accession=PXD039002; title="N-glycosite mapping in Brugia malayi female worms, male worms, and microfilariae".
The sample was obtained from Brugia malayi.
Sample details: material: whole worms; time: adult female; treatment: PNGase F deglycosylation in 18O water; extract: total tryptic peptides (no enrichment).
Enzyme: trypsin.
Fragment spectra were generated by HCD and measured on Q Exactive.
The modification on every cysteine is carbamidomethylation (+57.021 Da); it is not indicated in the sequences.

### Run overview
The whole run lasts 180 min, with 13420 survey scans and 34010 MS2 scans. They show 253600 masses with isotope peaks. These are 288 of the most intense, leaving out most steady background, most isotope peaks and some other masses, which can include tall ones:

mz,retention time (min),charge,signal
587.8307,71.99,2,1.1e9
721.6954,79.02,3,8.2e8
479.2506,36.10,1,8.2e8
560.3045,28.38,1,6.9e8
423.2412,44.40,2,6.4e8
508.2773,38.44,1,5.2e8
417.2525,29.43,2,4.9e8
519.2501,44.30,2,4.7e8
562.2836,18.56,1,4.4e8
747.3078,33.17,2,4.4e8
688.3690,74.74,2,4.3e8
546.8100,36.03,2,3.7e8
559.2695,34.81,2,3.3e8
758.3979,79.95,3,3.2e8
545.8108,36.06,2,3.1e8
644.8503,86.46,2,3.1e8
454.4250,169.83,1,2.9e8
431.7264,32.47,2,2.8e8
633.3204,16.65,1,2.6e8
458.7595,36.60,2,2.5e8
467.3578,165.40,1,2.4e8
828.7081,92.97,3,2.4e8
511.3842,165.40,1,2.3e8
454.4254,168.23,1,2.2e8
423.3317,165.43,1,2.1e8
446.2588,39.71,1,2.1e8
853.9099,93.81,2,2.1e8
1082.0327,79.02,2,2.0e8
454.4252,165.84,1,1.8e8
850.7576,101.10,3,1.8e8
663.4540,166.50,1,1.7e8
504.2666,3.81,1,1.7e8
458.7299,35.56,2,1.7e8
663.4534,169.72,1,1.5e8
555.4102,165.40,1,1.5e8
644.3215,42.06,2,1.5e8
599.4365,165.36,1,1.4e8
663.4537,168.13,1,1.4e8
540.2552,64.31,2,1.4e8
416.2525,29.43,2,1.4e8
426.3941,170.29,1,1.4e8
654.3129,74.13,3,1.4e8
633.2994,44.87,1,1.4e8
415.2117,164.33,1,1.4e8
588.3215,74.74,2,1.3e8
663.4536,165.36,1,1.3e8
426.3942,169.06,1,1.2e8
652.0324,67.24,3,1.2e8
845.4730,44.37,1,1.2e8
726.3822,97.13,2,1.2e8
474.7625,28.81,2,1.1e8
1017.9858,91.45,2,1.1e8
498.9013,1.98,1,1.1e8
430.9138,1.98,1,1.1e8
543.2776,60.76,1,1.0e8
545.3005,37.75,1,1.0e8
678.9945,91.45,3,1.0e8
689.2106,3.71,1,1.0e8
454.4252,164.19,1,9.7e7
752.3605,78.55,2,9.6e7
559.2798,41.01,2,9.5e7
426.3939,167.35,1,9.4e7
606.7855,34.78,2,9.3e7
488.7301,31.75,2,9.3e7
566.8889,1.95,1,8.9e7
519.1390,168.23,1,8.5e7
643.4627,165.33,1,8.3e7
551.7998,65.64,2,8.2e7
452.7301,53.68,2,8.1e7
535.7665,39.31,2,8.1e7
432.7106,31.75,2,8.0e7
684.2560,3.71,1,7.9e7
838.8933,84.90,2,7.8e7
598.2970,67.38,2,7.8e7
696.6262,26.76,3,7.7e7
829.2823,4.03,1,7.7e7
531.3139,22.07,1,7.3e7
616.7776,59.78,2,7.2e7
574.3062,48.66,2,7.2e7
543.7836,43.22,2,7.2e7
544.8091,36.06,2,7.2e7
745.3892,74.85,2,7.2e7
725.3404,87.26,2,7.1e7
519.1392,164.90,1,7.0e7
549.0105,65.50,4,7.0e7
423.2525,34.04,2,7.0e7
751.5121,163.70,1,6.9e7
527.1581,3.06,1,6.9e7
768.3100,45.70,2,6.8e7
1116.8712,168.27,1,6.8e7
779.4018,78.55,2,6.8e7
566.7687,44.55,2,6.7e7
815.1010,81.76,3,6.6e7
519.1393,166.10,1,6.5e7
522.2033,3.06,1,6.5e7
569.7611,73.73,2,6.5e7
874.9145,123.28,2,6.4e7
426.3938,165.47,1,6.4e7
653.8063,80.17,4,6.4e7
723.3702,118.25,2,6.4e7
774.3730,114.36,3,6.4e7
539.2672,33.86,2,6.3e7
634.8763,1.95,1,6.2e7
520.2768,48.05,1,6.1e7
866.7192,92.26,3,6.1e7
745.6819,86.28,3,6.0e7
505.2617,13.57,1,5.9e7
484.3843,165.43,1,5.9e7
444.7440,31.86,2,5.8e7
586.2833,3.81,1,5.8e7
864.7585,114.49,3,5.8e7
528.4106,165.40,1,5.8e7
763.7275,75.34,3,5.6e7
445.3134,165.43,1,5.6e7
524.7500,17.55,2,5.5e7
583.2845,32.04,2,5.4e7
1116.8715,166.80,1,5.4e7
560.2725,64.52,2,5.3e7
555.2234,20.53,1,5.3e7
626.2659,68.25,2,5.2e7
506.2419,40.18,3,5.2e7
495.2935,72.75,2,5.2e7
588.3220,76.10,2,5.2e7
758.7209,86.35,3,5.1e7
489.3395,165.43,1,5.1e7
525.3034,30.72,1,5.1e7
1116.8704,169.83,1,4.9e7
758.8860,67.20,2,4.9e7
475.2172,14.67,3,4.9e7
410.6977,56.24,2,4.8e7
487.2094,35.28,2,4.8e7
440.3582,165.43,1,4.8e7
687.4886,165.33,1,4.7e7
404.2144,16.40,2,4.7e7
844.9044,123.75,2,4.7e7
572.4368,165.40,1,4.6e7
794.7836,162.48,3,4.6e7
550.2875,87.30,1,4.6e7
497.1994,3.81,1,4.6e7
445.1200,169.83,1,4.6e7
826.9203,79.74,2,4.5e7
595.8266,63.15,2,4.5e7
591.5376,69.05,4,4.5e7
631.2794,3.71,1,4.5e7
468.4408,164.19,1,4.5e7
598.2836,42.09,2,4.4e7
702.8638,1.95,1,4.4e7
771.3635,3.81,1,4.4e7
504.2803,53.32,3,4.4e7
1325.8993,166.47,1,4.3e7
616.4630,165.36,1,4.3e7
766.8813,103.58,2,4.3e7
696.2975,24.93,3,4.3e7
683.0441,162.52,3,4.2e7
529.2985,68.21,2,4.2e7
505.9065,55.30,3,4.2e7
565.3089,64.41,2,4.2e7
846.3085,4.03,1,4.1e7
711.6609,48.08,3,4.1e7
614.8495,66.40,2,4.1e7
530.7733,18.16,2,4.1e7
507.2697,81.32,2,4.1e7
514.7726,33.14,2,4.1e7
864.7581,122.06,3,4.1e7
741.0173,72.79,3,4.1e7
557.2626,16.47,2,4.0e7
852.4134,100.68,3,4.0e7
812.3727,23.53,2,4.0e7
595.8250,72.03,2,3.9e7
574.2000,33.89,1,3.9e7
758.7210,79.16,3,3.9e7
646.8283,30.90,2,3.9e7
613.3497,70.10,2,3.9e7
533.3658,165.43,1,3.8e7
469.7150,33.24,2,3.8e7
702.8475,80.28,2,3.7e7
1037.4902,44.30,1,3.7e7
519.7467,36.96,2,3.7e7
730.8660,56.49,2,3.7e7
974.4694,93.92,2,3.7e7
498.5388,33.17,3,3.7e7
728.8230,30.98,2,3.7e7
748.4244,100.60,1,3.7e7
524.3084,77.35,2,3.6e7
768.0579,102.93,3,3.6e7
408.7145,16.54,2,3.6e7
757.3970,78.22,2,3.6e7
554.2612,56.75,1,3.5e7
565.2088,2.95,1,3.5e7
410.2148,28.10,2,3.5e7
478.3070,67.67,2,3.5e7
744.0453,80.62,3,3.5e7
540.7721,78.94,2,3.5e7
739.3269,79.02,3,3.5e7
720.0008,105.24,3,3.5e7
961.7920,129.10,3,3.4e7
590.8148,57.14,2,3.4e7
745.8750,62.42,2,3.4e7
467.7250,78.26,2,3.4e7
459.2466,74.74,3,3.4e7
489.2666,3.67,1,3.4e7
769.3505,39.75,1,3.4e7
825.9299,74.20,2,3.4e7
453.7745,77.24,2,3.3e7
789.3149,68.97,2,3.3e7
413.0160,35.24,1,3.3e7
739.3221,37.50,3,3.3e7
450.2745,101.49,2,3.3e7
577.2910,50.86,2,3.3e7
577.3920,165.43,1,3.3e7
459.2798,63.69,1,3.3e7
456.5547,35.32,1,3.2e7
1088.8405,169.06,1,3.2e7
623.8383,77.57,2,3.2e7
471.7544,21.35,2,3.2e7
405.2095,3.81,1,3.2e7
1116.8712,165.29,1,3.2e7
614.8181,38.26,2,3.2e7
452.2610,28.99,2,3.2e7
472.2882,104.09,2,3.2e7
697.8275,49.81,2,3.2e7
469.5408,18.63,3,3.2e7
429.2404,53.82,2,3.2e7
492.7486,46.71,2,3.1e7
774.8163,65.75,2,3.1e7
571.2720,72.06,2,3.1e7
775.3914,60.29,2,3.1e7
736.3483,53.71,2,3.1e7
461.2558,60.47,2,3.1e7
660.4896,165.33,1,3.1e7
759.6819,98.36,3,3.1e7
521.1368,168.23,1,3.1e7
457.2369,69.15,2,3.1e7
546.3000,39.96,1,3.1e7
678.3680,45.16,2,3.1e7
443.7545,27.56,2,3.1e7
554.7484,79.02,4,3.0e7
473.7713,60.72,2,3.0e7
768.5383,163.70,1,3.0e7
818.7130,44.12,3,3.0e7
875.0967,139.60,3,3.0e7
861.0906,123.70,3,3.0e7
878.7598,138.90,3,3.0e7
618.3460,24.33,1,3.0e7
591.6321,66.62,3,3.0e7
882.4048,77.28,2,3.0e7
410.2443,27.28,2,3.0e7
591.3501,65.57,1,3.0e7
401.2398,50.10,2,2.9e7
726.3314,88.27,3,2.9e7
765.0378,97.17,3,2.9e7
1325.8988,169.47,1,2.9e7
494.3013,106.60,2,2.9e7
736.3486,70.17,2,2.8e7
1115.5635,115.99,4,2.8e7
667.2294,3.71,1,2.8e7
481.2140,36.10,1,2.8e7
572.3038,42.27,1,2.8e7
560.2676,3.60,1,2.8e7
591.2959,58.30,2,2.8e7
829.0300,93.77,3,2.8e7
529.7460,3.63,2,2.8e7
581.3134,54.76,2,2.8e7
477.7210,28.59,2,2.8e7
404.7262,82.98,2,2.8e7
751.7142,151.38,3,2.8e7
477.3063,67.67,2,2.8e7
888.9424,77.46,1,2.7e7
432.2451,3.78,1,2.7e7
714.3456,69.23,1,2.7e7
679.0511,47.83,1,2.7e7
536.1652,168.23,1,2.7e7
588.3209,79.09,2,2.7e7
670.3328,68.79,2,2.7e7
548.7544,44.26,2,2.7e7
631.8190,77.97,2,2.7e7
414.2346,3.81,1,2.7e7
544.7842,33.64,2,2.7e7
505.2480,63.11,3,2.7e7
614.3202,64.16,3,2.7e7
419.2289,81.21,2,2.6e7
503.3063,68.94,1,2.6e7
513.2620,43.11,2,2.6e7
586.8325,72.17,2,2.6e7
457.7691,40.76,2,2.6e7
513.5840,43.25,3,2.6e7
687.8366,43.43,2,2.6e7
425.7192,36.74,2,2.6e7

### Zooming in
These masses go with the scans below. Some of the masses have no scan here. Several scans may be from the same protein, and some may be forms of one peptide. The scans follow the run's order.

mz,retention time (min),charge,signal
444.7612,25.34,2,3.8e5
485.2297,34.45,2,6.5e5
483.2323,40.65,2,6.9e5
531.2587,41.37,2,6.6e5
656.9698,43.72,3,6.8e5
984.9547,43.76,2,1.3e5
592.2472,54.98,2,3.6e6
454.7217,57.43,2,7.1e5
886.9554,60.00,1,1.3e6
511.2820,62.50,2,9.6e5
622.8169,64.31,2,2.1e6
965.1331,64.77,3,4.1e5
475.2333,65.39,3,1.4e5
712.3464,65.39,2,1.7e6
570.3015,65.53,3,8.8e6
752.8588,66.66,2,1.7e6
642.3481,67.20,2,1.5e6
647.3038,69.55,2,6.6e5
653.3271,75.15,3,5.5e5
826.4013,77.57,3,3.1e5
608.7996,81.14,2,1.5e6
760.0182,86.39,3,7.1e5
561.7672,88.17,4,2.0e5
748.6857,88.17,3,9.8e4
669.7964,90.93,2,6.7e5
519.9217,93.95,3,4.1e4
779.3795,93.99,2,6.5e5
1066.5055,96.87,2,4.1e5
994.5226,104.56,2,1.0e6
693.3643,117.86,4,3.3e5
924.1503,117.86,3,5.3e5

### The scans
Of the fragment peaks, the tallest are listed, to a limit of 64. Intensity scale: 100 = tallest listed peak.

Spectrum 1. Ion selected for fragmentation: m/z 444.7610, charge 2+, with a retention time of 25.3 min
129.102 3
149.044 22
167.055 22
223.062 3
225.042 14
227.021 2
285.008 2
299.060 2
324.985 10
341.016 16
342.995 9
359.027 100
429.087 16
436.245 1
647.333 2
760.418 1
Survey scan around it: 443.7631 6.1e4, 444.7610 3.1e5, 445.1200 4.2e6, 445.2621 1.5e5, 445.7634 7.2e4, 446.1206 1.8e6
Top hit: KIEETLR
Chance of being right: 0.75
What each peak is: y5 at 647.333 | y6 at 760.418 | prec-NH3^2 at 436.245

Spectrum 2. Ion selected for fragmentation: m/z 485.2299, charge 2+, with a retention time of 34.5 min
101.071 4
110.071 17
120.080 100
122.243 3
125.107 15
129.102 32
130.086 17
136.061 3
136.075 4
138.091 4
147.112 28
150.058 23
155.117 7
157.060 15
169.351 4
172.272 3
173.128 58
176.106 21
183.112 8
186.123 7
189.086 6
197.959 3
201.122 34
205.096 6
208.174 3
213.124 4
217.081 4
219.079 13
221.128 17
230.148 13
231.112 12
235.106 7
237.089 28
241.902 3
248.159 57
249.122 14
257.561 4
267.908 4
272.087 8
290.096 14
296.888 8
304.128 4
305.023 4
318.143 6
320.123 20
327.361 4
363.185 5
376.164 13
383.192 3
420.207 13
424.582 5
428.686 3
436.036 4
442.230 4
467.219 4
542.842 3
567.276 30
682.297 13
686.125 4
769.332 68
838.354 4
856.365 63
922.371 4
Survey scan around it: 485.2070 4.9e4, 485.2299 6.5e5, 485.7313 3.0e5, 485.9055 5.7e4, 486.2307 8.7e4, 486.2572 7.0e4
Top hit: LSSDFGDTK
Chance of being right: 0.99
What each peak is: y1 at 147.112 | y2 at 248.159 | y3 at 363.185 | y4 at 420.207 | y5 at 567.276 | y6 at 682.297 | y7 at 769.332 | y8 at 856.365 | y8^2 at 428.686 | b2 at 201.122 | y1-H2O at 129.102 | y1-NH3 at 130.086 | y2-H2O at 230.148 | y7-H2O^2 at 376.164 | y8-H2O at 838.354 | b2-H2O at 183.112 | a2 at 173.128 | DT-CO internal at 189.086 | FG internal at 205.096 | DT internal at 217.081 | SSD-H2O internal at 272.087 | SSD internal at 290.096 | DFG internal at 320.123 | immonium F at 120.080

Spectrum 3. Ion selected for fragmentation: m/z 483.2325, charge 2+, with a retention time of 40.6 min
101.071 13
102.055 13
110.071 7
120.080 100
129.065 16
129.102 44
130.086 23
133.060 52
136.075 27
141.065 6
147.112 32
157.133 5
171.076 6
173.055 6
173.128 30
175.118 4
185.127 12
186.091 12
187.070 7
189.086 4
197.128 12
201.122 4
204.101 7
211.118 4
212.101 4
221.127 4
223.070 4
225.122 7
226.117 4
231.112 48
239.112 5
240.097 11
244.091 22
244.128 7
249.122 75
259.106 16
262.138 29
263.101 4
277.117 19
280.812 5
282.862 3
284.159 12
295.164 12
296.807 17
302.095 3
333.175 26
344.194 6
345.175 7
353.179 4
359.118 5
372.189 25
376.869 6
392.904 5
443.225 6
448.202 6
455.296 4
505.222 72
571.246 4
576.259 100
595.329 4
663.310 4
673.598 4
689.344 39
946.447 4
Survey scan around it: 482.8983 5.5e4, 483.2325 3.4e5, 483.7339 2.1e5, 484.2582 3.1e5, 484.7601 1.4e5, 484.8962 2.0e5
Top hit: EFLAGDADK
Chance of being right: 0.99
What each peak is: y1 at 147.112 | y2 at 262.138 | y3 at 333.175 | y4 at 448.202 | y5 at 505.222 | y6 at 576.259 | y7 at 689.344 | y7^2 at 345.175 | b2 at 277.117 | y1-H2O at 129.102 | y1-NH3 at 130.086 | y2-H2O at 244.128 | b2-H2O at 259.106 | b3-H2O at 372.189 | b4-H2O at 443.225 | a1 at 102.055 | a2 at 249.122 | AG-CO internal at 101.071 | AG internal at 129.065 | LA-CO internal at 157.133 | GD internal at 173.055 | LA internal at 185.127 | DA internal at 187.070 | AGD internal at 244.091 | DAD internal at 302.095 | GDAD internal at 359.118 | immonium F at 120.080

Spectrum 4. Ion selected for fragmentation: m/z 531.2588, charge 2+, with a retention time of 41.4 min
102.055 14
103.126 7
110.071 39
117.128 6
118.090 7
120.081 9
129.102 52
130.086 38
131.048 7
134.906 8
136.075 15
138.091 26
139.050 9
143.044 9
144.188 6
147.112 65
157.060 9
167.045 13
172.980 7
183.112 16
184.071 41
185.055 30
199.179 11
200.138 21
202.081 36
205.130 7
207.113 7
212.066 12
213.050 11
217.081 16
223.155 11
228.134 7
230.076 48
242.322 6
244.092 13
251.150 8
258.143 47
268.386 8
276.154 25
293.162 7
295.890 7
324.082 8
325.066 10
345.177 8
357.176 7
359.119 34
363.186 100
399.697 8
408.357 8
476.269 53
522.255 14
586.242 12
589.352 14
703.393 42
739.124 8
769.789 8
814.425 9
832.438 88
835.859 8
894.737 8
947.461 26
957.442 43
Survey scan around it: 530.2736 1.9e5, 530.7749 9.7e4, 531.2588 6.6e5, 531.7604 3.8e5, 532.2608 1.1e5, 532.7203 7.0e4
Top hit: NDENLLSEK
Chance of being right: 0.99
What each peak is: y1 at 147.112 | y2 at 276.154 | y3 at 363.186 | y4 at 476.269 | y5 at 589.352 | y6 at 703.393 | y7 at 832.438 | y8 at 947.461 | b2 at 230.076 | b3 at 359.119 | b5 at 586.242 | y1-H2O at 129.102 | y1-NH3 at 130.086 | y2-H2O at 258.143 | y3-H2O at 345.177 | y7-H2O at 814.425 | b2-H2O at 212.066 | b2-NH3 at 213.050 | a2 at 202.081 | prec-H2O^2 at 522.255 | NL-CO internal at 200.138 | SE internal at 217.081 | NL internal at 228.134 | EN internal at 244.092 | ENL internal at 357.176 | immonium E at 102.055

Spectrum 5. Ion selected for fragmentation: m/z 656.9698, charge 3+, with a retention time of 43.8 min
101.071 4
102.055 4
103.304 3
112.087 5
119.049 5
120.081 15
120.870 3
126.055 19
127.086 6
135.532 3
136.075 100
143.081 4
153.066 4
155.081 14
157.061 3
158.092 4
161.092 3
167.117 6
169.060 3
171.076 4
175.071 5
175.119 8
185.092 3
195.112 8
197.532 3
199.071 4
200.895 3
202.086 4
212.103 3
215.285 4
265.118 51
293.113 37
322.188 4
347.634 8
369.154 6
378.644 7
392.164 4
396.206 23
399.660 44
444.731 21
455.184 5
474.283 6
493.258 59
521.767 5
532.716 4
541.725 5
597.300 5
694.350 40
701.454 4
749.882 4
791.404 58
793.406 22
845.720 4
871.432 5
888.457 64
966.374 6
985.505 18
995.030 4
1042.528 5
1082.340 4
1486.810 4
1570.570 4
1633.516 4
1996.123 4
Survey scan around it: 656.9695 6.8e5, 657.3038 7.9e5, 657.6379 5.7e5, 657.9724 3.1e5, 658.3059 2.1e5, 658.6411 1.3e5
Top hit: YESSSTQGSGPPPPSSTFR
Chance of being right: 0.99
What each peak is: y1 at 175.119 | y2 at 322.188 | y5 at 597.300 | y6 at 694.350 | y7 at 791.404 | y7^2 at 396.206 | y8 at 888.457 | y8^2 at 444.731 | y9 at 985.505 | y9^2 at 493.258 | y10 at 1042.528 | y10^2 at 521.767 | b2 at 293.113 | y1-NH3 at 158.092 | y8-NH3 at 871.432 | b10-H2O at 966.374 | a2 at 265.118 | GP-CO internal at 127.086 | GP internal at 155.081 | SS-H2O internal at 157.061 | PP-CO internal at 167.117 | SS internal at 175.071 | PS internal at 185.092 | PP internal at 195.112 | immonium Q at 101.071 | immonium E at 102.055 | immonium R-NH3 at 112.087 | immonium F at 120.081 | immonium Y at 136.075

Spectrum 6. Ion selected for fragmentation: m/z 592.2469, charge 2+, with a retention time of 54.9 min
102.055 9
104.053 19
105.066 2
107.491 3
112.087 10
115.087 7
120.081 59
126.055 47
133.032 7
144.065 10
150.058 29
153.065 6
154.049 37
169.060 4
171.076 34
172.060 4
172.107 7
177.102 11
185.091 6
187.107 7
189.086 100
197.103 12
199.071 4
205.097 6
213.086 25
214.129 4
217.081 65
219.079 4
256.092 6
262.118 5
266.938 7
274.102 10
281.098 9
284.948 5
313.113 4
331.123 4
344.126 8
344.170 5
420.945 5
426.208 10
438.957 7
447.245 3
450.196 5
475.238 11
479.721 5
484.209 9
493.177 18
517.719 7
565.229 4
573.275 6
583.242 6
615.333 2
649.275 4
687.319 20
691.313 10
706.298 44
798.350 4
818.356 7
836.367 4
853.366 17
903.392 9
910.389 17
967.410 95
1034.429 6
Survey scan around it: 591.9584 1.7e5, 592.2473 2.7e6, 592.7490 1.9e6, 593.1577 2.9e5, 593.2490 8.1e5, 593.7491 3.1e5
Top hit: SEGGFGRPDMM
Chance of being right: 0.99
What each peak is: y1 at 150.058 | y2 at 281.098 | y4 at 493.177 | y5 at 649.275 | y6 at 706.298 | y7 at 853.366 | y8 at 910.389 | y9 at 967.410 | y9^2 at 484.209 | b2 at 217.081 | b3 at 274.102 | b4 at 331.123 | b7 at 691.313 | b9 at 903.392 | b10 at 1034.429 | b10^2 at 517.719 | b2-H2O at 199.071 | b3-H2O at 256.092 | b4-H2O at 313.113 | a2 at 189.086 | prec-H2O^2 at 583.242 | GF-CO internal at 177.102 | PD-CO internal at 185.091 | GF internal at 205.097 | PD internal at 213.086 | GR internal at 214.129 | GGF internal at 262.118 | PDM internal at 344.126 | GRPD internal at 426.208 | immonium E at 102.055 | immonium M at 104.053 | immonium R-NH3 at 112.087 | immonium F at 120.081

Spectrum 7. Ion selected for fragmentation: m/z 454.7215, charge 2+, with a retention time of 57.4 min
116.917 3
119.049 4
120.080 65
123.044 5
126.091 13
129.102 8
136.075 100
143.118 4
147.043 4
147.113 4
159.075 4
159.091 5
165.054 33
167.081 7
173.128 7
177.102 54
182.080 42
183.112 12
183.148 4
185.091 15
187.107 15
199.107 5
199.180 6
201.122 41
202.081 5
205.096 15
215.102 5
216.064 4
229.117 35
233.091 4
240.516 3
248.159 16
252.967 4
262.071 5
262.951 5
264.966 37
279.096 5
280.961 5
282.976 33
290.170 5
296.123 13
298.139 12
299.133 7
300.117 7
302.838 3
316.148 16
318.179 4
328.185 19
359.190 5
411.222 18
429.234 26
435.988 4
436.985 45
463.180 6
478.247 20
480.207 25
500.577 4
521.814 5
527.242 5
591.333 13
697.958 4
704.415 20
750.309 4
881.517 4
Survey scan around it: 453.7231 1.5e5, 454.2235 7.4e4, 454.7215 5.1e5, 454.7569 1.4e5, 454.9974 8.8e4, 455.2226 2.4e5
Top hit: IDVTPSNY
Chance of being right: 0.98
What each peak is: y1 at 182.080 | y2 at 296.123 | y4 at 480.207 | b2 at 229.117 | b3 at 328.185 | b4 at 429.234 | y2-NH3 at 279.096 | y4-NH3 at 463.180 | b4-H2O at 411.222 | a2 at 201.122 | DVT-H2O internal at 298.139 | PSN internal at 299.133 | DVT internal at 316.148 | immonium Y at 136.075

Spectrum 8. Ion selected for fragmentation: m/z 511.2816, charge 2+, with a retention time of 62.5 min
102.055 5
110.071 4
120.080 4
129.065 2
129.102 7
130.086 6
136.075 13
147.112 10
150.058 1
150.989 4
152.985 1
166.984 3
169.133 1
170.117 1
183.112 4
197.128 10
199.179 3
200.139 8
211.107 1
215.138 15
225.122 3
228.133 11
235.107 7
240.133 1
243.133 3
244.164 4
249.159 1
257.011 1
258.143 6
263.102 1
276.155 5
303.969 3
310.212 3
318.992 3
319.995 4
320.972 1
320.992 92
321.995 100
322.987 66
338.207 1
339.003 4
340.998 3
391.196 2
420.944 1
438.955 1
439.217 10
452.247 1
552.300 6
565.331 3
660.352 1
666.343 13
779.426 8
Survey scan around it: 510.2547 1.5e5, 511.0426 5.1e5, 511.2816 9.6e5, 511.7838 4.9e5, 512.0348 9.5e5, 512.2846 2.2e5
Top hit: ELINLYEK
Chance of being right: 0.99
What each peak is: y1 at 147.112 | y2 at 276.155 | y3 at 439.217 | y4 at 552.300 | y5 at 666.343 | y6 at 779.426 | b2 at 243.133 | y1-H2O at 129.102 | y1-NH3 at 130.086 | y2-H2O at 258.143 | b2-H2O at 225.122 | b3-H2O at 338.207 | b4-H2O at 452.247 | b5-H2O at 565.331 | a1 at 102.055 | a2 at 215.138 | NLY internal at 391.196 | immonium Y at 136.075

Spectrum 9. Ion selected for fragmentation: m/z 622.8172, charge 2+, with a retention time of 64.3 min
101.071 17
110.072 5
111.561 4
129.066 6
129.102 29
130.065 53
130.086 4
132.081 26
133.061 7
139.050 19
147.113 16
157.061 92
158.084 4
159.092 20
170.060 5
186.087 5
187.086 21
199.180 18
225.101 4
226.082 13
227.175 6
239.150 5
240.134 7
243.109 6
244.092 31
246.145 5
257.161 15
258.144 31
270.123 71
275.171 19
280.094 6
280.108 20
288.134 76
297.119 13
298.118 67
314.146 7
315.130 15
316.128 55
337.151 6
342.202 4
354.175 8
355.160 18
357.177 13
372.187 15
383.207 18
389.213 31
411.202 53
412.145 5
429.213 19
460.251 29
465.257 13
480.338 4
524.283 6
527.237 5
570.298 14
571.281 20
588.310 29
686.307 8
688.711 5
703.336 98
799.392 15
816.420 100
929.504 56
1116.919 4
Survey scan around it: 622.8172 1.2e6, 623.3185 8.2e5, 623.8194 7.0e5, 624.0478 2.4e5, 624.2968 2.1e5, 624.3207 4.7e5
Top hit: EWLLDQANQK
Chance of being right: 0.99
What each peak is: y1 at 147.113 | y2 at 275.171 | y3 at 389.213 | y4 at 460.251 | y5 at 588.310 | y6 at 703.336 | y7 at 816.420 | y8 at 929.504 | y8^2 at 465.257 | b2 at 316.128 | b3 at 429.213 | y1-H2O at 129.102 | y1-NH3 at 130.086 | y2-H2O at 257.161 | y2-NH3 at 258.144 | y3-NH3 at 372.187 | y5-NH3 at 571.281 | y6-NH3 at 686.307 | y7-NH3 at 799.392 | b2-H2O at 298.118 | b3-H2O at 411.202 | b4-H2O at 524.283 | a2 at 288.134 | AN internal at 186.087 | LL-CO internal at 199.180 | LL internal at 227.175 | NQ internal at 243.109 | DQ internal at 244.092 | QAN internal at 314.146 | DQA internal at 315.130 | LLD internal at 342.202 | LDQ internal at 357.177 | immonium Q at 101.071 | immonium W at 159.092

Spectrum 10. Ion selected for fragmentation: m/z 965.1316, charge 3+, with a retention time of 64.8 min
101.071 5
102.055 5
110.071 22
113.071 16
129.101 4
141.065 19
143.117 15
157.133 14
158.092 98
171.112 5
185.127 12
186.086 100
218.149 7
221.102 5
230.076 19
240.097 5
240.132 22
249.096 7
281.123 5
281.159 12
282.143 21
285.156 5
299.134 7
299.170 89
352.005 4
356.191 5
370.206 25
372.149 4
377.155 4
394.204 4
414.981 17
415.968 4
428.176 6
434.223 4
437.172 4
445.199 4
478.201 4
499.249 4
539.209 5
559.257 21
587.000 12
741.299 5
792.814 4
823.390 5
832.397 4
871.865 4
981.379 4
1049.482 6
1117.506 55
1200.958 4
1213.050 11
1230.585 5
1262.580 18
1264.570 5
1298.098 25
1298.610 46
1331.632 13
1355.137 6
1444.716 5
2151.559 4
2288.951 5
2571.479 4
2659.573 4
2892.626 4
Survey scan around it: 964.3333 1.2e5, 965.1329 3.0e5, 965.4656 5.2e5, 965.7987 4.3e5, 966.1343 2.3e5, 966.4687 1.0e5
Top hit: NAIAVDNVEEQHEITLPSNEQQSEAK
Chance of being right: 0.90
What each peak is: y2 at 218.149 | y4 at 434.223 | y10 at 1117.506 | y10^2 at 559.257 | y11 at 1230.585 | y12 at 1331.632 | y13 at 1444.716 | y21^2 at 1213.050 | y22^2 at 1262.580 | y23^2 at 1298.098 | b2 at 186.086 | b3 at 299.170 | b4 at 370.206 | b15^2 at 832.397 | y1-H2O at 129.101 | b3-H2O at 281.159 | b3-NH3 at 282.143 | b15-H2O^2 at 823.390 | a2 at 158.092 | AV-CO internal at 143.117 | AI-CO internal at 157.133 | AV internal at 171.112 | AI internal at 185.127 | DN internal at 230.076 | PSN-H2O internal at 281.123 | PSN internal at 299.134 | NEQ internal at 372.149 | PSNE internal at 428.176 | immonium Q at 101.071 | immonium E at 102.055 | immonium H at 110.071 | y23^2 isotope at 1298.610

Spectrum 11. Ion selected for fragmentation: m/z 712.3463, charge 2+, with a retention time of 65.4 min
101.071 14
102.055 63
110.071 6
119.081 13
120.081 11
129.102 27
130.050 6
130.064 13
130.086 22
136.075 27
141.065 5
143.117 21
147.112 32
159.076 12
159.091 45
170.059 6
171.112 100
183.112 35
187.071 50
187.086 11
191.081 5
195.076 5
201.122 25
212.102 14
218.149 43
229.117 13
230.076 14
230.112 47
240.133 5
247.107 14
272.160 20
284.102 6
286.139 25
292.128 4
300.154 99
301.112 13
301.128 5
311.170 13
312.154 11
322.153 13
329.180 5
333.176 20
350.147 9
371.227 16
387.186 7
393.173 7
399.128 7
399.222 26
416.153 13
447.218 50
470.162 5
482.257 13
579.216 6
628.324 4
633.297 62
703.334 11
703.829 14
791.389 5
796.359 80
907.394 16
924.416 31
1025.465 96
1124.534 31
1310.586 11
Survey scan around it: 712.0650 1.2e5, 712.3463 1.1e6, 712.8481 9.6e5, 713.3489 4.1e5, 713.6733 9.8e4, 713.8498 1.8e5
Top hit: LGEVTQYWNDAK
Chance of being right: 0.99
What each peak is: y1 at 147.112 | y2 at 218.149 | y3 at 333.176 | y4 at 447.218 | y5 at 633.297 | y6 at 796.359 | y7 at 924.416 | y8 at 1025.465 | y9 at 1124.534 | y11 at 1310.586 | b2 at 171.112 | b3 at 300.154 | b4 at 399.222 | b6 at 628.324 | b7 at 791.389 | y1-H2O at 129.102 | y1-NH3 at 130.086 | y2-NH3 at 201.122 | y7-NH3 at 907.394 | b5-H2O at 482.257 | a2 at 143.117 | a3 at 272.160 | a4 at 371.227 | prec-H2O^2 at 703.334 | prec-NH3^2 at 703.829 | GE-CO internal at 159.076 | GE internal at 187.071 | TQ-H2O internal at 212.102 | EV internal at 229.117 | ND internal at 230.076 | TQ internal at 230.112 | GEV internal at 286.139 | QY internal at 292.128 | NDA internal at 301.112 | WN internal at 301.128 | VTQ-H2O internal at 311.170 | YW-CO internal at 322.153 | VTQ internal at 329.180 | YW internal at 350.147 | GEVT internal at 387.186 | TQY internal at 393.173 | WND internal at 416.153 | YWND internal at 579.216 | immonium Q at 101.071 | immonium E at 102.055 | immonium Y at 136.075 | immonium W at 159.091

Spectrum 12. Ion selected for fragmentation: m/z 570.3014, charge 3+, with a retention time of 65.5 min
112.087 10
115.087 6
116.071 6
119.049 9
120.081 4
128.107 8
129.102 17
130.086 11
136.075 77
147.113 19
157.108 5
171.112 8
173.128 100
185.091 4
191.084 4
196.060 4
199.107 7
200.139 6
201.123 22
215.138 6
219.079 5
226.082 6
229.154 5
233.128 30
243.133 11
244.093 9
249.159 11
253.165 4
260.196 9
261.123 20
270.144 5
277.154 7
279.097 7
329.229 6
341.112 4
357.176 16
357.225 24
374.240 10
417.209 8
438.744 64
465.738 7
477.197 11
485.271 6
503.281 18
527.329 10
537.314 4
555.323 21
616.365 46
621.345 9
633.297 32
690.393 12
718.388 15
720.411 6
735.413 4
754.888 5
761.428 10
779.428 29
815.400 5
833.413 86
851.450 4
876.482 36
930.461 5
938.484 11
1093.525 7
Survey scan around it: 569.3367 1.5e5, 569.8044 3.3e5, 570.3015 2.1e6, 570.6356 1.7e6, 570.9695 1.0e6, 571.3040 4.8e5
Top hit: SIRPTYDPYLENLK
Chance of being right: 0.99
What each peak is: y1 at 147.113 | y2 at 260.196 | y3 at 374.240 | y4 at 503.281 | y5 at 616.365 | y6 at 779.428 | y7 at 876.482 | y7^2 at 438.744 | y12^2 at 754.888 | b2 at 201.123 | b3 at 357.225 | b5 at 555.323 | b6 at 718.388 | b7 at 833.413 | b7^2 at 417.209 | b8 at 930.461 | b8^2 at 465.738 | b9 at 1093.525 | y1-H2O at 129.102 | y1-NH3 at 130.086 | y4-H2O at 485.271 | b5-H2O at 537.314 | b7-H2O at 815.400 | a2 at 173.128 | a3 at 329.229 | a5 at 527.329 | a6 at 690.393 | PT-CO internal at 171.112 | PT internal at 199.107 | LE-CO internal at 215.138 | EN-H2O internal at 226.082 | PY-CO internal at 233.128 | LE internal at 243.133 | EN internal at 244.093 | YL-CO internal at 249.159 | PY internal at 261.123 | YL internal at 277.154 | YD internal at 279.097 | LEN internal at 357.176 | PTYD internal at 477.197 | immonium R-NH3 at 112.087 | immonium Y at 136.075

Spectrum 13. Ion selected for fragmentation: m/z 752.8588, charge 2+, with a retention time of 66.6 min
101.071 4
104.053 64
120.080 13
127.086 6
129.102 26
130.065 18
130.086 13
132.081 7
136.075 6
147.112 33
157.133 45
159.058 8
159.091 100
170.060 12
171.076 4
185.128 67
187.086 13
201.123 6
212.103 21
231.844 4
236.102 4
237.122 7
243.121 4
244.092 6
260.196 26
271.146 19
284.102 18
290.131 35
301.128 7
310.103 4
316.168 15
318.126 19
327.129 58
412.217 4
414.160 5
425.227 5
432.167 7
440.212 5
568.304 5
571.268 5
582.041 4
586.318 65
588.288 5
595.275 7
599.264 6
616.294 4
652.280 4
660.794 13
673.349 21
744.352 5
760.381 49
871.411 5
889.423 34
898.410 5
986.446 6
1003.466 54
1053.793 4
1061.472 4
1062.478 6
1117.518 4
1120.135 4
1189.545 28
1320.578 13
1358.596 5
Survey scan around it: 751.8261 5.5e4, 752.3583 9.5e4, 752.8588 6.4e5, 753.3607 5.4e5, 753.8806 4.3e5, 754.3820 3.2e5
Top hit: LAMWNESSPNDLK
Chance of being right: 0.99
What each peak is: y1 at 147.112 | y2 at 260.196 | y5 at 586.318 | y6 at 673.349 | y7 at 760.381 | y8 at 889.423 | y9 at 1003.466 | y10 at 1189.545 | y10^2 at 595.275 | y11 at 1320.578 | y11^2 at 660.794 | b2 at 185.128 | b3 at 316.168 | b5 at 616.294 | b12 at 1358.596 | y1-H2O at 129.102 | y1-NH3 at 130.086 | y5-H2O at 568.304 | y8-H2O at 871.411 | y9-NH3 at 986.446 | y11-NH3^2 at 652.280 | b5-NH3 at 599.264 | a2 at 157.133 | PN internal at 212.103 | NE internal at 244.092 | MW-CO internal at 290.131 | WN internal at 301.128 | MW internal at 318.126 | PND internal at 327.129 | SPND internal at 414.160 | MWN internal at 432.167 | PNDL internal at 440.212 | immonium M at 104.053 | immonium W at 159.091

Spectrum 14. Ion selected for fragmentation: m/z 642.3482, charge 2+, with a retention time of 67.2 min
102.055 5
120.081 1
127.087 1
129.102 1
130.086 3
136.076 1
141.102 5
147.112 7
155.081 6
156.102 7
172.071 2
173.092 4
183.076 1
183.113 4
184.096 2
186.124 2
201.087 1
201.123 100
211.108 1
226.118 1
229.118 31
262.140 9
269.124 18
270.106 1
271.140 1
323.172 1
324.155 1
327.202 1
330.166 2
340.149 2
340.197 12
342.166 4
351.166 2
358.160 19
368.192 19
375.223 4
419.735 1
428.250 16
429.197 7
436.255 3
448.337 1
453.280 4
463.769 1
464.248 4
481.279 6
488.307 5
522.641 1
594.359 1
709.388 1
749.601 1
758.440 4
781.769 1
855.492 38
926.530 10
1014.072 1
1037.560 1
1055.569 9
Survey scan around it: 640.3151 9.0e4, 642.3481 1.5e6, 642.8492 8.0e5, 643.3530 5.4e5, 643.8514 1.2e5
Top hit: DIEAPGNVIIDK
Chance of being right: 0.99
What each peak is: y1 at 147.112 | y2 at 262.140 | y3 at 375.223 | y4 at 488.307 | y7 at 758.440 | y8 at 855.492 | y8^2 at 428.250 | y9 at 926.530 | y9^2 at 463.769 | y10 at 1055.569 | b2 at 229.118 | b3 at 358.160 | b4 at 429.197 | y1-H2O at 129.102 | y1-NH3 at 130.086 | y8-NH3^2 at 419.735 | y10-H2O at 1037.560 | b2-H2O at 211.108 | b3-H2O at 340.149 | a2 at 201.123 | a3 at 330.166 | PG-CO internal at 127.087 | PG internal at 155.081 | GN internal at 172.071 | EA-CO internal at 173.092 | EA-H2O internal at 183.076 | EA internal at 201.087 | APG internal at 226.118 | PGN internal at 269.124 | GNV internal at 271.140 | NVI internal at 327.202 | PGNV internal at 368.192 | PGNVI internal at 481.279 | PGNVII internal at 594.359 | immonium E at 102.055

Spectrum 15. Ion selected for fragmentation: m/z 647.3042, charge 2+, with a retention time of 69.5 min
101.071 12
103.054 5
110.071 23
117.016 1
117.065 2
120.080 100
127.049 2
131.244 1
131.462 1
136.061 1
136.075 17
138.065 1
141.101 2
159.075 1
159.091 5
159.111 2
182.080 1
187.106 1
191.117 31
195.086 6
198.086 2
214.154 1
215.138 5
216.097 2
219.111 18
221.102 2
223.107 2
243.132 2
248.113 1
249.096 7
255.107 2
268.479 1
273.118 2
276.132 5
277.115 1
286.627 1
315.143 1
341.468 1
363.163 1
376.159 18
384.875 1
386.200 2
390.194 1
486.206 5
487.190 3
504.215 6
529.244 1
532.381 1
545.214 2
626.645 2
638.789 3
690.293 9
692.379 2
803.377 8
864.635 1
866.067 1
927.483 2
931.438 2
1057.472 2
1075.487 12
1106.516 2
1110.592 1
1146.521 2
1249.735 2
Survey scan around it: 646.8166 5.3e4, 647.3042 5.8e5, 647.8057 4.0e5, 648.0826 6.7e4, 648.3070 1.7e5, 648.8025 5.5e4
Top hit: FAGSQLWQHGY
Chance of being right: 0.99
What each peak is: y1 at 182.080 | y3 at 376.159 | y4 at 504.215 | y5 at 690.293 | y6 at 803.377 | y7 at 931.438 | y9 at 1075.487 | y10 at 1146.521 | b2 at 219.111 | b3 at 276.132 | b4 at 363.163 | y4-H2O at 486.206 | y4-NH3 at 487.190 | y9-H2O at 1057.472 | y9-H2O^2 at 529.244 | a2 at 191.117 | prec-NH3^2 at 638.789 | HG internal at 195.086 | SQ-H2O internal at 198.086 | SQ internal at 216.097 | GSQ-H2O internal at 255.107 | GSQ internal at 273.118 | WQ internal at 315.143 | GSQL internal at 386.200 | immonium Q at 101.071 | immonium H at 110.071 | immonium F at 120.080 | immonium Y at 136.075 | immonium W at 159.091

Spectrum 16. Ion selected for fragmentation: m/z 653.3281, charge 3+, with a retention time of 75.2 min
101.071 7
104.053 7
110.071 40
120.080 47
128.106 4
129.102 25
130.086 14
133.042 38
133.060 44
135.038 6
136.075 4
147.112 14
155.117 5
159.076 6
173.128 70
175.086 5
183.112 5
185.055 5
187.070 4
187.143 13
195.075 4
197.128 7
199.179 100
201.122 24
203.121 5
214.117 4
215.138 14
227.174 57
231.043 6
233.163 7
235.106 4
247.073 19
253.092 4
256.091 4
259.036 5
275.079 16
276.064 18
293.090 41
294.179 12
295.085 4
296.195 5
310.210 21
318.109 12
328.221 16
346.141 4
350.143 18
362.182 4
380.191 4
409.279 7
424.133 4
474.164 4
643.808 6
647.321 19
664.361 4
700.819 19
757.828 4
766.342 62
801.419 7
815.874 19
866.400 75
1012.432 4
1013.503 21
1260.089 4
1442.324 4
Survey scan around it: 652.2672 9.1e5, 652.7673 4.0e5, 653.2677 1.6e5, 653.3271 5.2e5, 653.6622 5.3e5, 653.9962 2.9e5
Top hit: LLTVMDASNPDHIEQFK
Chance of being right: 0.99
What each peak is: y1 at 147.112 | y2 at 294.179 | y5 at 664.361 | y6 at 801.419 | y8 at 1013.503 | y12^2 at 700.819 | y13^2 at 766.342 | y14^2 at 815.874 | y15^2 at 866.400 | b2 at 227.174 | b3 at 328.221 | y1-H2O at 129.102 | y1-NH3 at 130.086 | y13-NH3^2 at 757.828 | b3-H2O at 310.210 | b4-H2O at 409.279 | a2 at 199.179 | prec-H2O^3 at 647.321 | AS internal at 159.076 | TV-CO internal at 173.128 | TV-H2O internal at 183.112 | DA internal at 187.070 | LT-CO internal at 187.143 | LT-H2O internal at 197.128 | TV internal at 201.122 | LT internal at 215.138 | MD internal at 247.073 | DH internal at 253.092 | MDA internal at 318.109 | VMD internal at 346.141 | PDH internal at 350.143 | HIE-H2O internal at 362.182 | HIE internal at 380.191 | immonium Q at 101.071 | immonium M at 104.053 | immonium H at 110.071 | immonium F at 120.080

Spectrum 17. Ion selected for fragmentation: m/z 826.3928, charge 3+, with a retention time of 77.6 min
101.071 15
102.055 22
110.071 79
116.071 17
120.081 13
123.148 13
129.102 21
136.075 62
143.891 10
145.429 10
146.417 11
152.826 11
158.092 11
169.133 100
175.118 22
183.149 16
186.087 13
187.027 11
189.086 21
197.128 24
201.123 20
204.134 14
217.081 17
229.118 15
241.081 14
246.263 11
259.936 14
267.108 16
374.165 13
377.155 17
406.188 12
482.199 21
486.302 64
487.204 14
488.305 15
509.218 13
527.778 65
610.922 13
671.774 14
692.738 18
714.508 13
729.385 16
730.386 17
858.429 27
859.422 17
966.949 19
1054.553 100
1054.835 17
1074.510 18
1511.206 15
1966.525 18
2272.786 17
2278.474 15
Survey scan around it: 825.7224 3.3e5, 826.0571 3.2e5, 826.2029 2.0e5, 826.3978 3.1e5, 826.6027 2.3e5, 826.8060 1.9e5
Top hit: STESTNAMILDEEPVENEPITR isolated at M+2
Chance of being right: 0.90
What each peak is: y1 at 175.118 | y4 at 486.302 | y6 at 729.385 | y7 at 858.429 | y9 at 1054.553 | y9^2 at 527.778 | b2 at 189.086 | y1-NH3 at 158.092 | STNA internal at 374.165 | LDEE internal at 487.204 | immonium E at 102.055 | y6 isotope at 730.386

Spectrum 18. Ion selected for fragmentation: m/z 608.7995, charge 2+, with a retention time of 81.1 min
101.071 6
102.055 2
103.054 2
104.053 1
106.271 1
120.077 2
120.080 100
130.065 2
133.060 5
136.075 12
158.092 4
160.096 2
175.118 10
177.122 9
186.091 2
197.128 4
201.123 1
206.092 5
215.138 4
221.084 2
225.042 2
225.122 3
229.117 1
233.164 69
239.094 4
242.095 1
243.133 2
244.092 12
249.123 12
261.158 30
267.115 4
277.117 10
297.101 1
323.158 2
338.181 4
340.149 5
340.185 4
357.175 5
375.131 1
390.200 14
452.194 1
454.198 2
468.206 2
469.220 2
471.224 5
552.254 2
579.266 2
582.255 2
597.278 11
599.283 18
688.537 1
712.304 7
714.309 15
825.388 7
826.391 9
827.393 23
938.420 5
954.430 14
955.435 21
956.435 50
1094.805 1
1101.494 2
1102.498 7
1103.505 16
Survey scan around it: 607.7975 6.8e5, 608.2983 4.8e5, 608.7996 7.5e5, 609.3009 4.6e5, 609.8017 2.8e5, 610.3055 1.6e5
Top hit: IFELDQMYR isolated at M+2
Chance of being right: 0.99
What each peak is: y1 at 175.118 | y2 at 338.181 | y3 at 469.220 | y4 at 597.278 | y5 at 712.304 | y6 at 825.388 | y7 at 954.430 | y8 at 1101.494 | b2 at 261.158 | b3 at 390.200 | y1-NH3 at 158.092 | y3-NH3 at 452.194 | y4-H2O at 579.266 | a2 at 233.164 | prec-NH3^2 at 599.283 | LD-CO internal at 201.123 | EL-CO internal at 215.138 | EL-H2O internal at 225.122 | LD internal at 229.117 | EL internal at 243.133 | DQ internal at 244.092 | FE-CO internal at 249.123 | FE internal at 277.117 | LDQ internal at 357.175 | DQM internal at 375.131 | immonium Q at 101.071 | immonium E at 102.055 | immonium M at 104.053 | immonium F at 120.080 | immonium Y at 136.075 | y6 isotope at 826.391 | y6 2nd isotope at 827.393 | y7 isotope at 955.435 | y7 2nd isotope at 956.435 | y8 isotope at 1102.498 | y8 2nd isotope at 1103.505

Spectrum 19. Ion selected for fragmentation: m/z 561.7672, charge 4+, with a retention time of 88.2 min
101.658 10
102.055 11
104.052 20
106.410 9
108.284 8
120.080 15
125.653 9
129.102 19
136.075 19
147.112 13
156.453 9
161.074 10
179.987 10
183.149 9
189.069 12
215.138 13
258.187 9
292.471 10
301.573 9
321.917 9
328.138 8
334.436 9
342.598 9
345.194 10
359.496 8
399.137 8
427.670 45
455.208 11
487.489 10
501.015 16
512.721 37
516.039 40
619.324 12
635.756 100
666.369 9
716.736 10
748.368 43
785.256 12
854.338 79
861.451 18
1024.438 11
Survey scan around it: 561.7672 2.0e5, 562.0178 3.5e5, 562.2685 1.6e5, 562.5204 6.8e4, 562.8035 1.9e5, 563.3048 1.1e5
Top hit: RHENSDDIGMDIIEETIEK
Chance of being right: 0.90
What each peak is: y1 at 147.112 | y5 at 619.324 | y6 at 748.368 | y7 at 861.451 | b7 at 854.338 | b7^2 at 427.670 | b9 at 1024.438 | b9^2 at 512.721 | b11^2 at 635.756 | y1-H2O at 129.102 | GM-CO internal at 161.074 | GM internal at 189.069 | TI internal at 215.138 | immonium E at 102.055 | immonium M at 104.052

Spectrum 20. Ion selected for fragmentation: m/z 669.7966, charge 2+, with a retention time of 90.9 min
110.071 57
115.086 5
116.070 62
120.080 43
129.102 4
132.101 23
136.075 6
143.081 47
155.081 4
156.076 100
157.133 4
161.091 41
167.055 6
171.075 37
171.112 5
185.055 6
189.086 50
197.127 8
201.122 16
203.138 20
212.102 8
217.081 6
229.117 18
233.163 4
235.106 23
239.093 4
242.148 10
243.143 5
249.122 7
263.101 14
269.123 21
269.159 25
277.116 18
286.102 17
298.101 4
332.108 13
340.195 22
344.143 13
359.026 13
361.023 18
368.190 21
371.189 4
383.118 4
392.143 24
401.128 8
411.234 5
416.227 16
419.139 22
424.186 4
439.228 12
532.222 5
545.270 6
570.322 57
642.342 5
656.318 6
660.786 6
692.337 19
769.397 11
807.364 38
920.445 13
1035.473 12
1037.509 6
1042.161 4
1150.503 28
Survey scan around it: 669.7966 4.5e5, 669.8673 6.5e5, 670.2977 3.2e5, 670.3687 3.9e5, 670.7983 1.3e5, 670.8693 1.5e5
Top hit: STDDLDFEFIH
Chance of being right: 0.99
What each peak is: y1 at 156.076 | y2 at 269.159 | y3 at 416.227 | y4 at 545.270 | y5 at 692.337 | y6 at 807.364 | y7 at 920.445 | y8 at 1035.473 | y9 at 1150.503 | b2 at 189.086 | b4 at 419.139 | b5 at 532.222 | b2-H2O at 171.075 | b3-H2O at 286.102 | b4-H2O at 401.128 | a2 at 161.091 | prec-H2O^2 at 660.786 | DL-CO internal at 201.122 | TD internal at 217.081 | DL internal at 229.117 | DF-CO internal at 235.106 | FE-CO internal at 249.122 | DF internal at 263.101 | FE internal at 277.116 | TDD internal at 332.108 | DDL internal at 344.143 | DFE internal at 392.143 | FEF internal at 424.186 | immonium H at 110.071 | immonium F at 120.080

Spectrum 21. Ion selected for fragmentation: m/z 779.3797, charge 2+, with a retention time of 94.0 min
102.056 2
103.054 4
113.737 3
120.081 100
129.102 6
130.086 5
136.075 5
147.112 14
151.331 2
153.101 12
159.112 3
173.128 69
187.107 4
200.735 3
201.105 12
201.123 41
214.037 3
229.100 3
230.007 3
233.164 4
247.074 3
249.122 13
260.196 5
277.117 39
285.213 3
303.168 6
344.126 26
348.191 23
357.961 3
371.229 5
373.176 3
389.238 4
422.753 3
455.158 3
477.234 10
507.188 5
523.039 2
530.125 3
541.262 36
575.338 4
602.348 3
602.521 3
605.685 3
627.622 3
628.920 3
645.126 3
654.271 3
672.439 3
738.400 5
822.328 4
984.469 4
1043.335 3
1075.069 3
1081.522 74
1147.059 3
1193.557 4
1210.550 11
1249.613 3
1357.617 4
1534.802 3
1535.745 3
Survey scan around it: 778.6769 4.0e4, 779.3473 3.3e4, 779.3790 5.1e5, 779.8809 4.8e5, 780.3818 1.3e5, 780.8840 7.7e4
Top hit: SLFEPMDYSVEIK
Chance of being right: 0.99
What each peak is: y1 at 147.112 | y2 at 260.196 | y3 at 389.238 | y5 at 575.338 | y6 at 738.400 | y8 at 984.469 | y9 at 1081.522 | y9^2 at 541.262 | y11 at 1357.617 | b2 at 201.123 | b3 at 348.191 | b4 at 477.234 | y1-H2O at 129.102 | y1-NH3 at 130.086 | y3-H2O at 371.229 | a2 at 173.128 | SV-CO internal at 159.112 | SV internal at 187.107 | PM-CO internal at 201.105 | PM internal at 229.100 | MD internal at 247.074 | FE-CO internal at 249.122 | FE internal at 277.117 | PMD internal at 344.126 | PMDY internal at 507.188 | immonium E at 102.056 | immonium F at 120.081 | immonium Y at 136.075

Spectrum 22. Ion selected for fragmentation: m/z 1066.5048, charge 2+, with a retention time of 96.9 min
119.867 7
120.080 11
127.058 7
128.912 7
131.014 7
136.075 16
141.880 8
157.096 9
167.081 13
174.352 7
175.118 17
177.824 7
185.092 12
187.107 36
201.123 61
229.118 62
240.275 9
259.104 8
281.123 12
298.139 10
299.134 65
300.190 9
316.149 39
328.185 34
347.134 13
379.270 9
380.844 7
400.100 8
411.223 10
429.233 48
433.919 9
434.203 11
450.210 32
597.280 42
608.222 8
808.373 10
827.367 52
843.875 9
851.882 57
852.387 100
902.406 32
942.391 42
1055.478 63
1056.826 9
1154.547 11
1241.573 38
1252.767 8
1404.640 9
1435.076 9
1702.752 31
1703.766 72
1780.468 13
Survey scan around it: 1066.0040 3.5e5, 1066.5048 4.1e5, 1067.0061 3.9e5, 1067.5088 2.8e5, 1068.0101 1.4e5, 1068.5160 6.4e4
Top hit: IDVTPSNYSVLDTEFGSMR isolated at M+1
Chance of being right: 0.99
What each peak is: y1 at 175.118 | y4 at 450.210 | y5 at 597.280 | y7 at 827.367 | y8 at 942.391 | y9 at 1055.478 | y10 at 1154.547 | y11 at 1241.573 | y12 at 1404.640 | y15 at 1702.752 | y15^2 at 851.882 | y16^2 at 902.406 | b2 at 229.118 | b3 at 328.185 | b4 at 429.233 | b4-H2O at 411.223 | a2 at 201.123 | a3 at 300.190 | PS-CO internal at 157.096 | PS-H2O internal at 167.081 | PS internal at 185.092 | SV internal at 187.107 | PSN-H2O internal at 281.123 | DVT-H2O internal at 298.139 | PSN internal at 299.134 | DVT internal at 316.149 | immonium F at 120.080 | immonium Y at 136.075 | y15^2 isotope at 852.387 | y15 isotope at 1703.766

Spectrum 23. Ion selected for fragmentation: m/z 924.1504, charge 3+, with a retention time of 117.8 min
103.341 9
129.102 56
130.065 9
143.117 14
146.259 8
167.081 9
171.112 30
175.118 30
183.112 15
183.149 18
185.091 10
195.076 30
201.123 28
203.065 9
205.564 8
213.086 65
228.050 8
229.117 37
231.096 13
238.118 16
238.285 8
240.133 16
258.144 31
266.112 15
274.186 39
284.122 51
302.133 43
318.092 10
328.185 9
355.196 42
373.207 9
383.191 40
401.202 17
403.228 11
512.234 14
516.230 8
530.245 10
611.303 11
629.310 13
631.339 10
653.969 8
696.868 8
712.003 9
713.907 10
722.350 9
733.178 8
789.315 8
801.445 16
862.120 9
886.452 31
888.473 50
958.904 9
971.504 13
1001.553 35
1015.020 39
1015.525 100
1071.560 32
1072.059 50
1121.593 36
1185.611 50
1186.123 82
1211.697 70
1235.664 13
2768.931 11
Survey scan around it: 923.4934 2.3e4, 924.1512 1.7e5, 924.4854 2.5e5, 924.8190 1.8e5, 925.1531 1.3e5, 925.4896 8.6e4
Top hit: ETAVEVISGLSDDDKPIISGIVEEVR
Chance of being right: 0.99
What each peak is: y1 at 175.118 | y2 at 274.186 | y3 at 403.228 | y5 at 631.339 | y7 at 801.445 | y8 at 888.473 | y9 at 1001.553 | y11 at 1211.697 | y18^2 at 971.504 | y19^2 at 1015.020 | y20^2 at 1071.560 | y22^2 at 1185.611 | b2 at 231.096 | b3 at 302.133 | b4 at 401.202 | b5 at 530.245 | b6 at 629.310 | b9 at 886.452 | b2-H2O at 213.086 | b3-H2O at 284.122 | b4-H2O at 383.191 | b5-H2O at 512.234 | b6-H2O at 611.303 | a4 at 373.207 | AV-CO internal at 143.117 | AV internal at 171.112 | IS-H2O internal at 183.112 | IS internal at 201.123 | SD internal at 203.065 | VE internal at 229.117 | ISG-H2O internal at 240.133 | ISG internal at 258.144 | SDD internal at 318.092 | VEV internal at 328.185 | y20^2 isotope at 1072.059 | y22^2 isotope at 1186.123

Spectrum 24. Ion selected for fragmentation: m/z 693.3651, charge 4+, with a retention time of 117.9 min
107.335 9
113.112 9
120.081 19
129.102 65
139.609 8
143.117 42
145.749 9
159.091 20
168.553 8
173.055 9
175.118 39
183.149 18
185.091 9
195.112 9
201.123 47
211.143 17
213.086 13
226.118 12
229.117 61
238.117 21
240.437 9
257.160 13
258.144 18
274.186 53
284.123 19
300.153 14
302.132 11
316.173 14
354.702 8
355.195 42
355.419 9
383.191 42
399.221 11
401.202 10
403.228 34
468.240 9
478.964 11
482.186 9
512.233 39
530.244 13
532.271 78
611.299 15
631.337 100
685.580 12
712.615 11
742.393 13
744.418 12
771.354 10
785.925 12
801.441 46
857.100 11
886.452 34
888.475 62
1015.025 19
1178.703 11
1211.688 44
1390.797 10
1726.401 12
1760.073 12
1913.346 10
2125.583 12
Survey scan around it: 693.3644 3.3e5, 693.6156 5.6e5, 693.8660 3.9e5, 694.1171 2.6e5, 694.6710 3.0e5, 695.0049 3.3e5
Same neutral mass as scan 23, at another charge and at about the same time. Recurring here: that scan's y1, y2, y3, y5, y7, y8, y11 and y19^2.
Top hit: ETAVEVISGLSDDDKPIISGIVEEVR
Chance of being right: 0.99
What each peak is: y1 at 175.118 | y2 at 274.186 | y3 at 403.228 | y4 at 532.271 | y5 at 631.337 | y5^2 at 316.173 | y6 at 744.418 | y7 at 801.441 | y8 at 888.475 | y11 at 1211.688 | y19^2 at 1015.025 | b3 at 302.132 | b4 at 401.202 | b5 at 530.244 | b7 at 742.393 | b9 at 886.452 | y2-NH3 at 257.160 | b2-H2O at 213.086 | b3-H2O at 284.123 | b4-H2O at 383.191 | b5-H2O at 512.233 | b6-H2O at 611.299 | PI-CO internal at 183.149 | IS internal at 201.123 | PI internal at 211.143 | VE internal at 229.117 | ISG internal at 258.144 | AVE internal at 300.153 | AVEV internal at 399.221

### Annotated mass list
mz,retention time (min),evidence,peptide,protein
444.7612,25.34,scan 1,KIEETLR (uncertain),"TAR DNA-binding protein 43 N-terminal domain-containing protein (A0A4E9F1C6), if the peptide is right"
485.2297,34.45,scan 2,LSSDFGDTK,Oxidored_FMN domain-containing protein (A0A4E9ETA3)
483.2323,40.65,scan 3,EFLAGDADK,Oxidored_FMN domain-containing protein (A0A4E9ETA3)
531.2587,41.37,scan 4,NDENLLSEK,Oxidored_FMN domain-containing protein (A0A4E9ETA3)
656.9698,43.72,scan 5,YESSSTQGSGPPPPSSTFR,Bma-hsp-25
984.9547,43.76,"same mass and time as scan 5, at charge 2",YESSSTQGSGPPPPSSTFR,Bma-hsp-25
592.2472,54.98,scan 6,SEGGFGRPDMM,Bma-hsp-25
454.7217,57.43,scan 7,IDVTPSNY,Bma-hsp-25
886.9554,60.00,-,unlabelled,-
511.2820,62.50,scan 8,ELINLYEK,Oxidored_FMN domain-containing protein (A0A4E9ETA3)
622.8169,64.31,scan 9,EWLLDQANQK,TAR DNA-binding protein 43 N-terminal domain-containing protein (A0A4E9F1C6)
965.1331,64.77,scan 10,NAIAVDNVEEQHEITLPSNEQQSEAK,Oxidored_FMN domain-containing protein (A0A4E9ETA3)
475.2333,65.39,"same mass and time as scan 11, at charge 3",LGEVTQYWNDAK,TAR DNA-binding protein 43 N-terminal domain-containing protein (A0A4E9F1C6)
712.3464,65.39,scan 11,LGEVTQYWNDAK,TAR DNA-binding protein 43 N-terminal domain-containing protein (A0A4E9F1C6)
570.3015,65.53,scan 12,SIRPTYDPYLENLK,Bma-hsp-25
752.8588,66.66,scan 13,LAMWNESSPNDLK,TAR DNA-binding protein 43 N-terminal domain-containing protein (A0A4E9F1C6)
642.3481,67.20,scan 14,DIEAPGNVIIDK,Oxidored_FMN domain-containing protein (A0A4E9ETA3)
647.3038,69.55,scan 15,FAGSQLWQHGY,Oxidored_FMN domain-containing protein (A0A4E9ETA3)
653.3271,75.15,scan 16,LLTVMDASNPDHIEQFK,Oxidored_FMN domain-containing protein (A0A4E9ETA3)
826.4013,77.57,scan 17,STESTNAMILDEEPVENEPITR isolated at M+2,Oxidored_FMN domain-containing protein (A0A4E9ETA3)
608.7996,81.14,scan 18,IFELDQMYR isolated at M+2,TAR DNA-binding protein 43 N-terminal domain-containing protein (A0A4E9F1C6)
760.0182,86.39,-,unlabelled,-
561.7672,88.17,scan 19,RHENSDDIGMDIIEETIEK,Oxidored_FMN domain-containing protein (A0A4E9ETA3)
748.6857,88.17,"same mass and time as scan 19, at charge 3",RHENSDDIGMDIIEETIEK,Oxidored_FMN domain-containing protein (A0A4E9ETA3)
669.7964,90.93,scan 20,STDDLDFEFIH,Oxidored_FMN domain-containing protein (A0A4E9ETA3)
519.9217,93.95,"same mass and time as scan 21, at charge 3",SLFEPMDYSVEIK,Oxidored_FMN domain-containing protein (A0A4E9ETA3)
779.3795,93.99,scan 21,SLFEPMDYSVEIK,Oxidored_FMN domain-containing protein (A0A4E9ETA3)
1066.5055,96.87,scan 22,IDVTPSNYSVLDTEFGSMR isolated at M+1,Bma-hsp-25
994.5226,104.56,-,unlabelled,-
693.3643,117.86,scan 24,ETAVEVISGLSDDDKPIISGIVEEVR,Oxidored_FMN domain-containing protein (A0A4E9ETA3)
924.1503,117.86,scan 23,ETAVEVISGLSDDDKPIISGIVEEVR,Oxidored_FMN domain-containing protein (A0A4E9ETA3)

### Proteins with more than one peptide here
- Scans 2, 3, 4, 8, 10, 14, 15, 16, 17, 19, 20, 21, 23 and 24: 13 peptides of Oxidored_FMN domain-containing protein (Bm7866, A0A4E9ETA3). These scans cover residues 75-82, 102-113, 371-411, 456-477, 521-539, 625-676, 974-982, 1081-1098 and 1148-1158 of its 1158 residues.
- Scans 5, 6, 7, 12 and 22: 5 peptides of BMA-HSP-25, isoform c (Bma-hsp-25, A0A4E9ERK7). These scans cover residues 7-25 and 73-116 of its 209 residues.
- Scans 9, 11, 13 and 18: 4 peptides of TAR DNA-binding protein 43 N-terminal domain-containing protein (Bm9363, A0A4E9F1C6). These scans cover residues 2050-2061, 2075-2093 and 2121-2133 of its 2219 residues. Scan 1 may belong here too.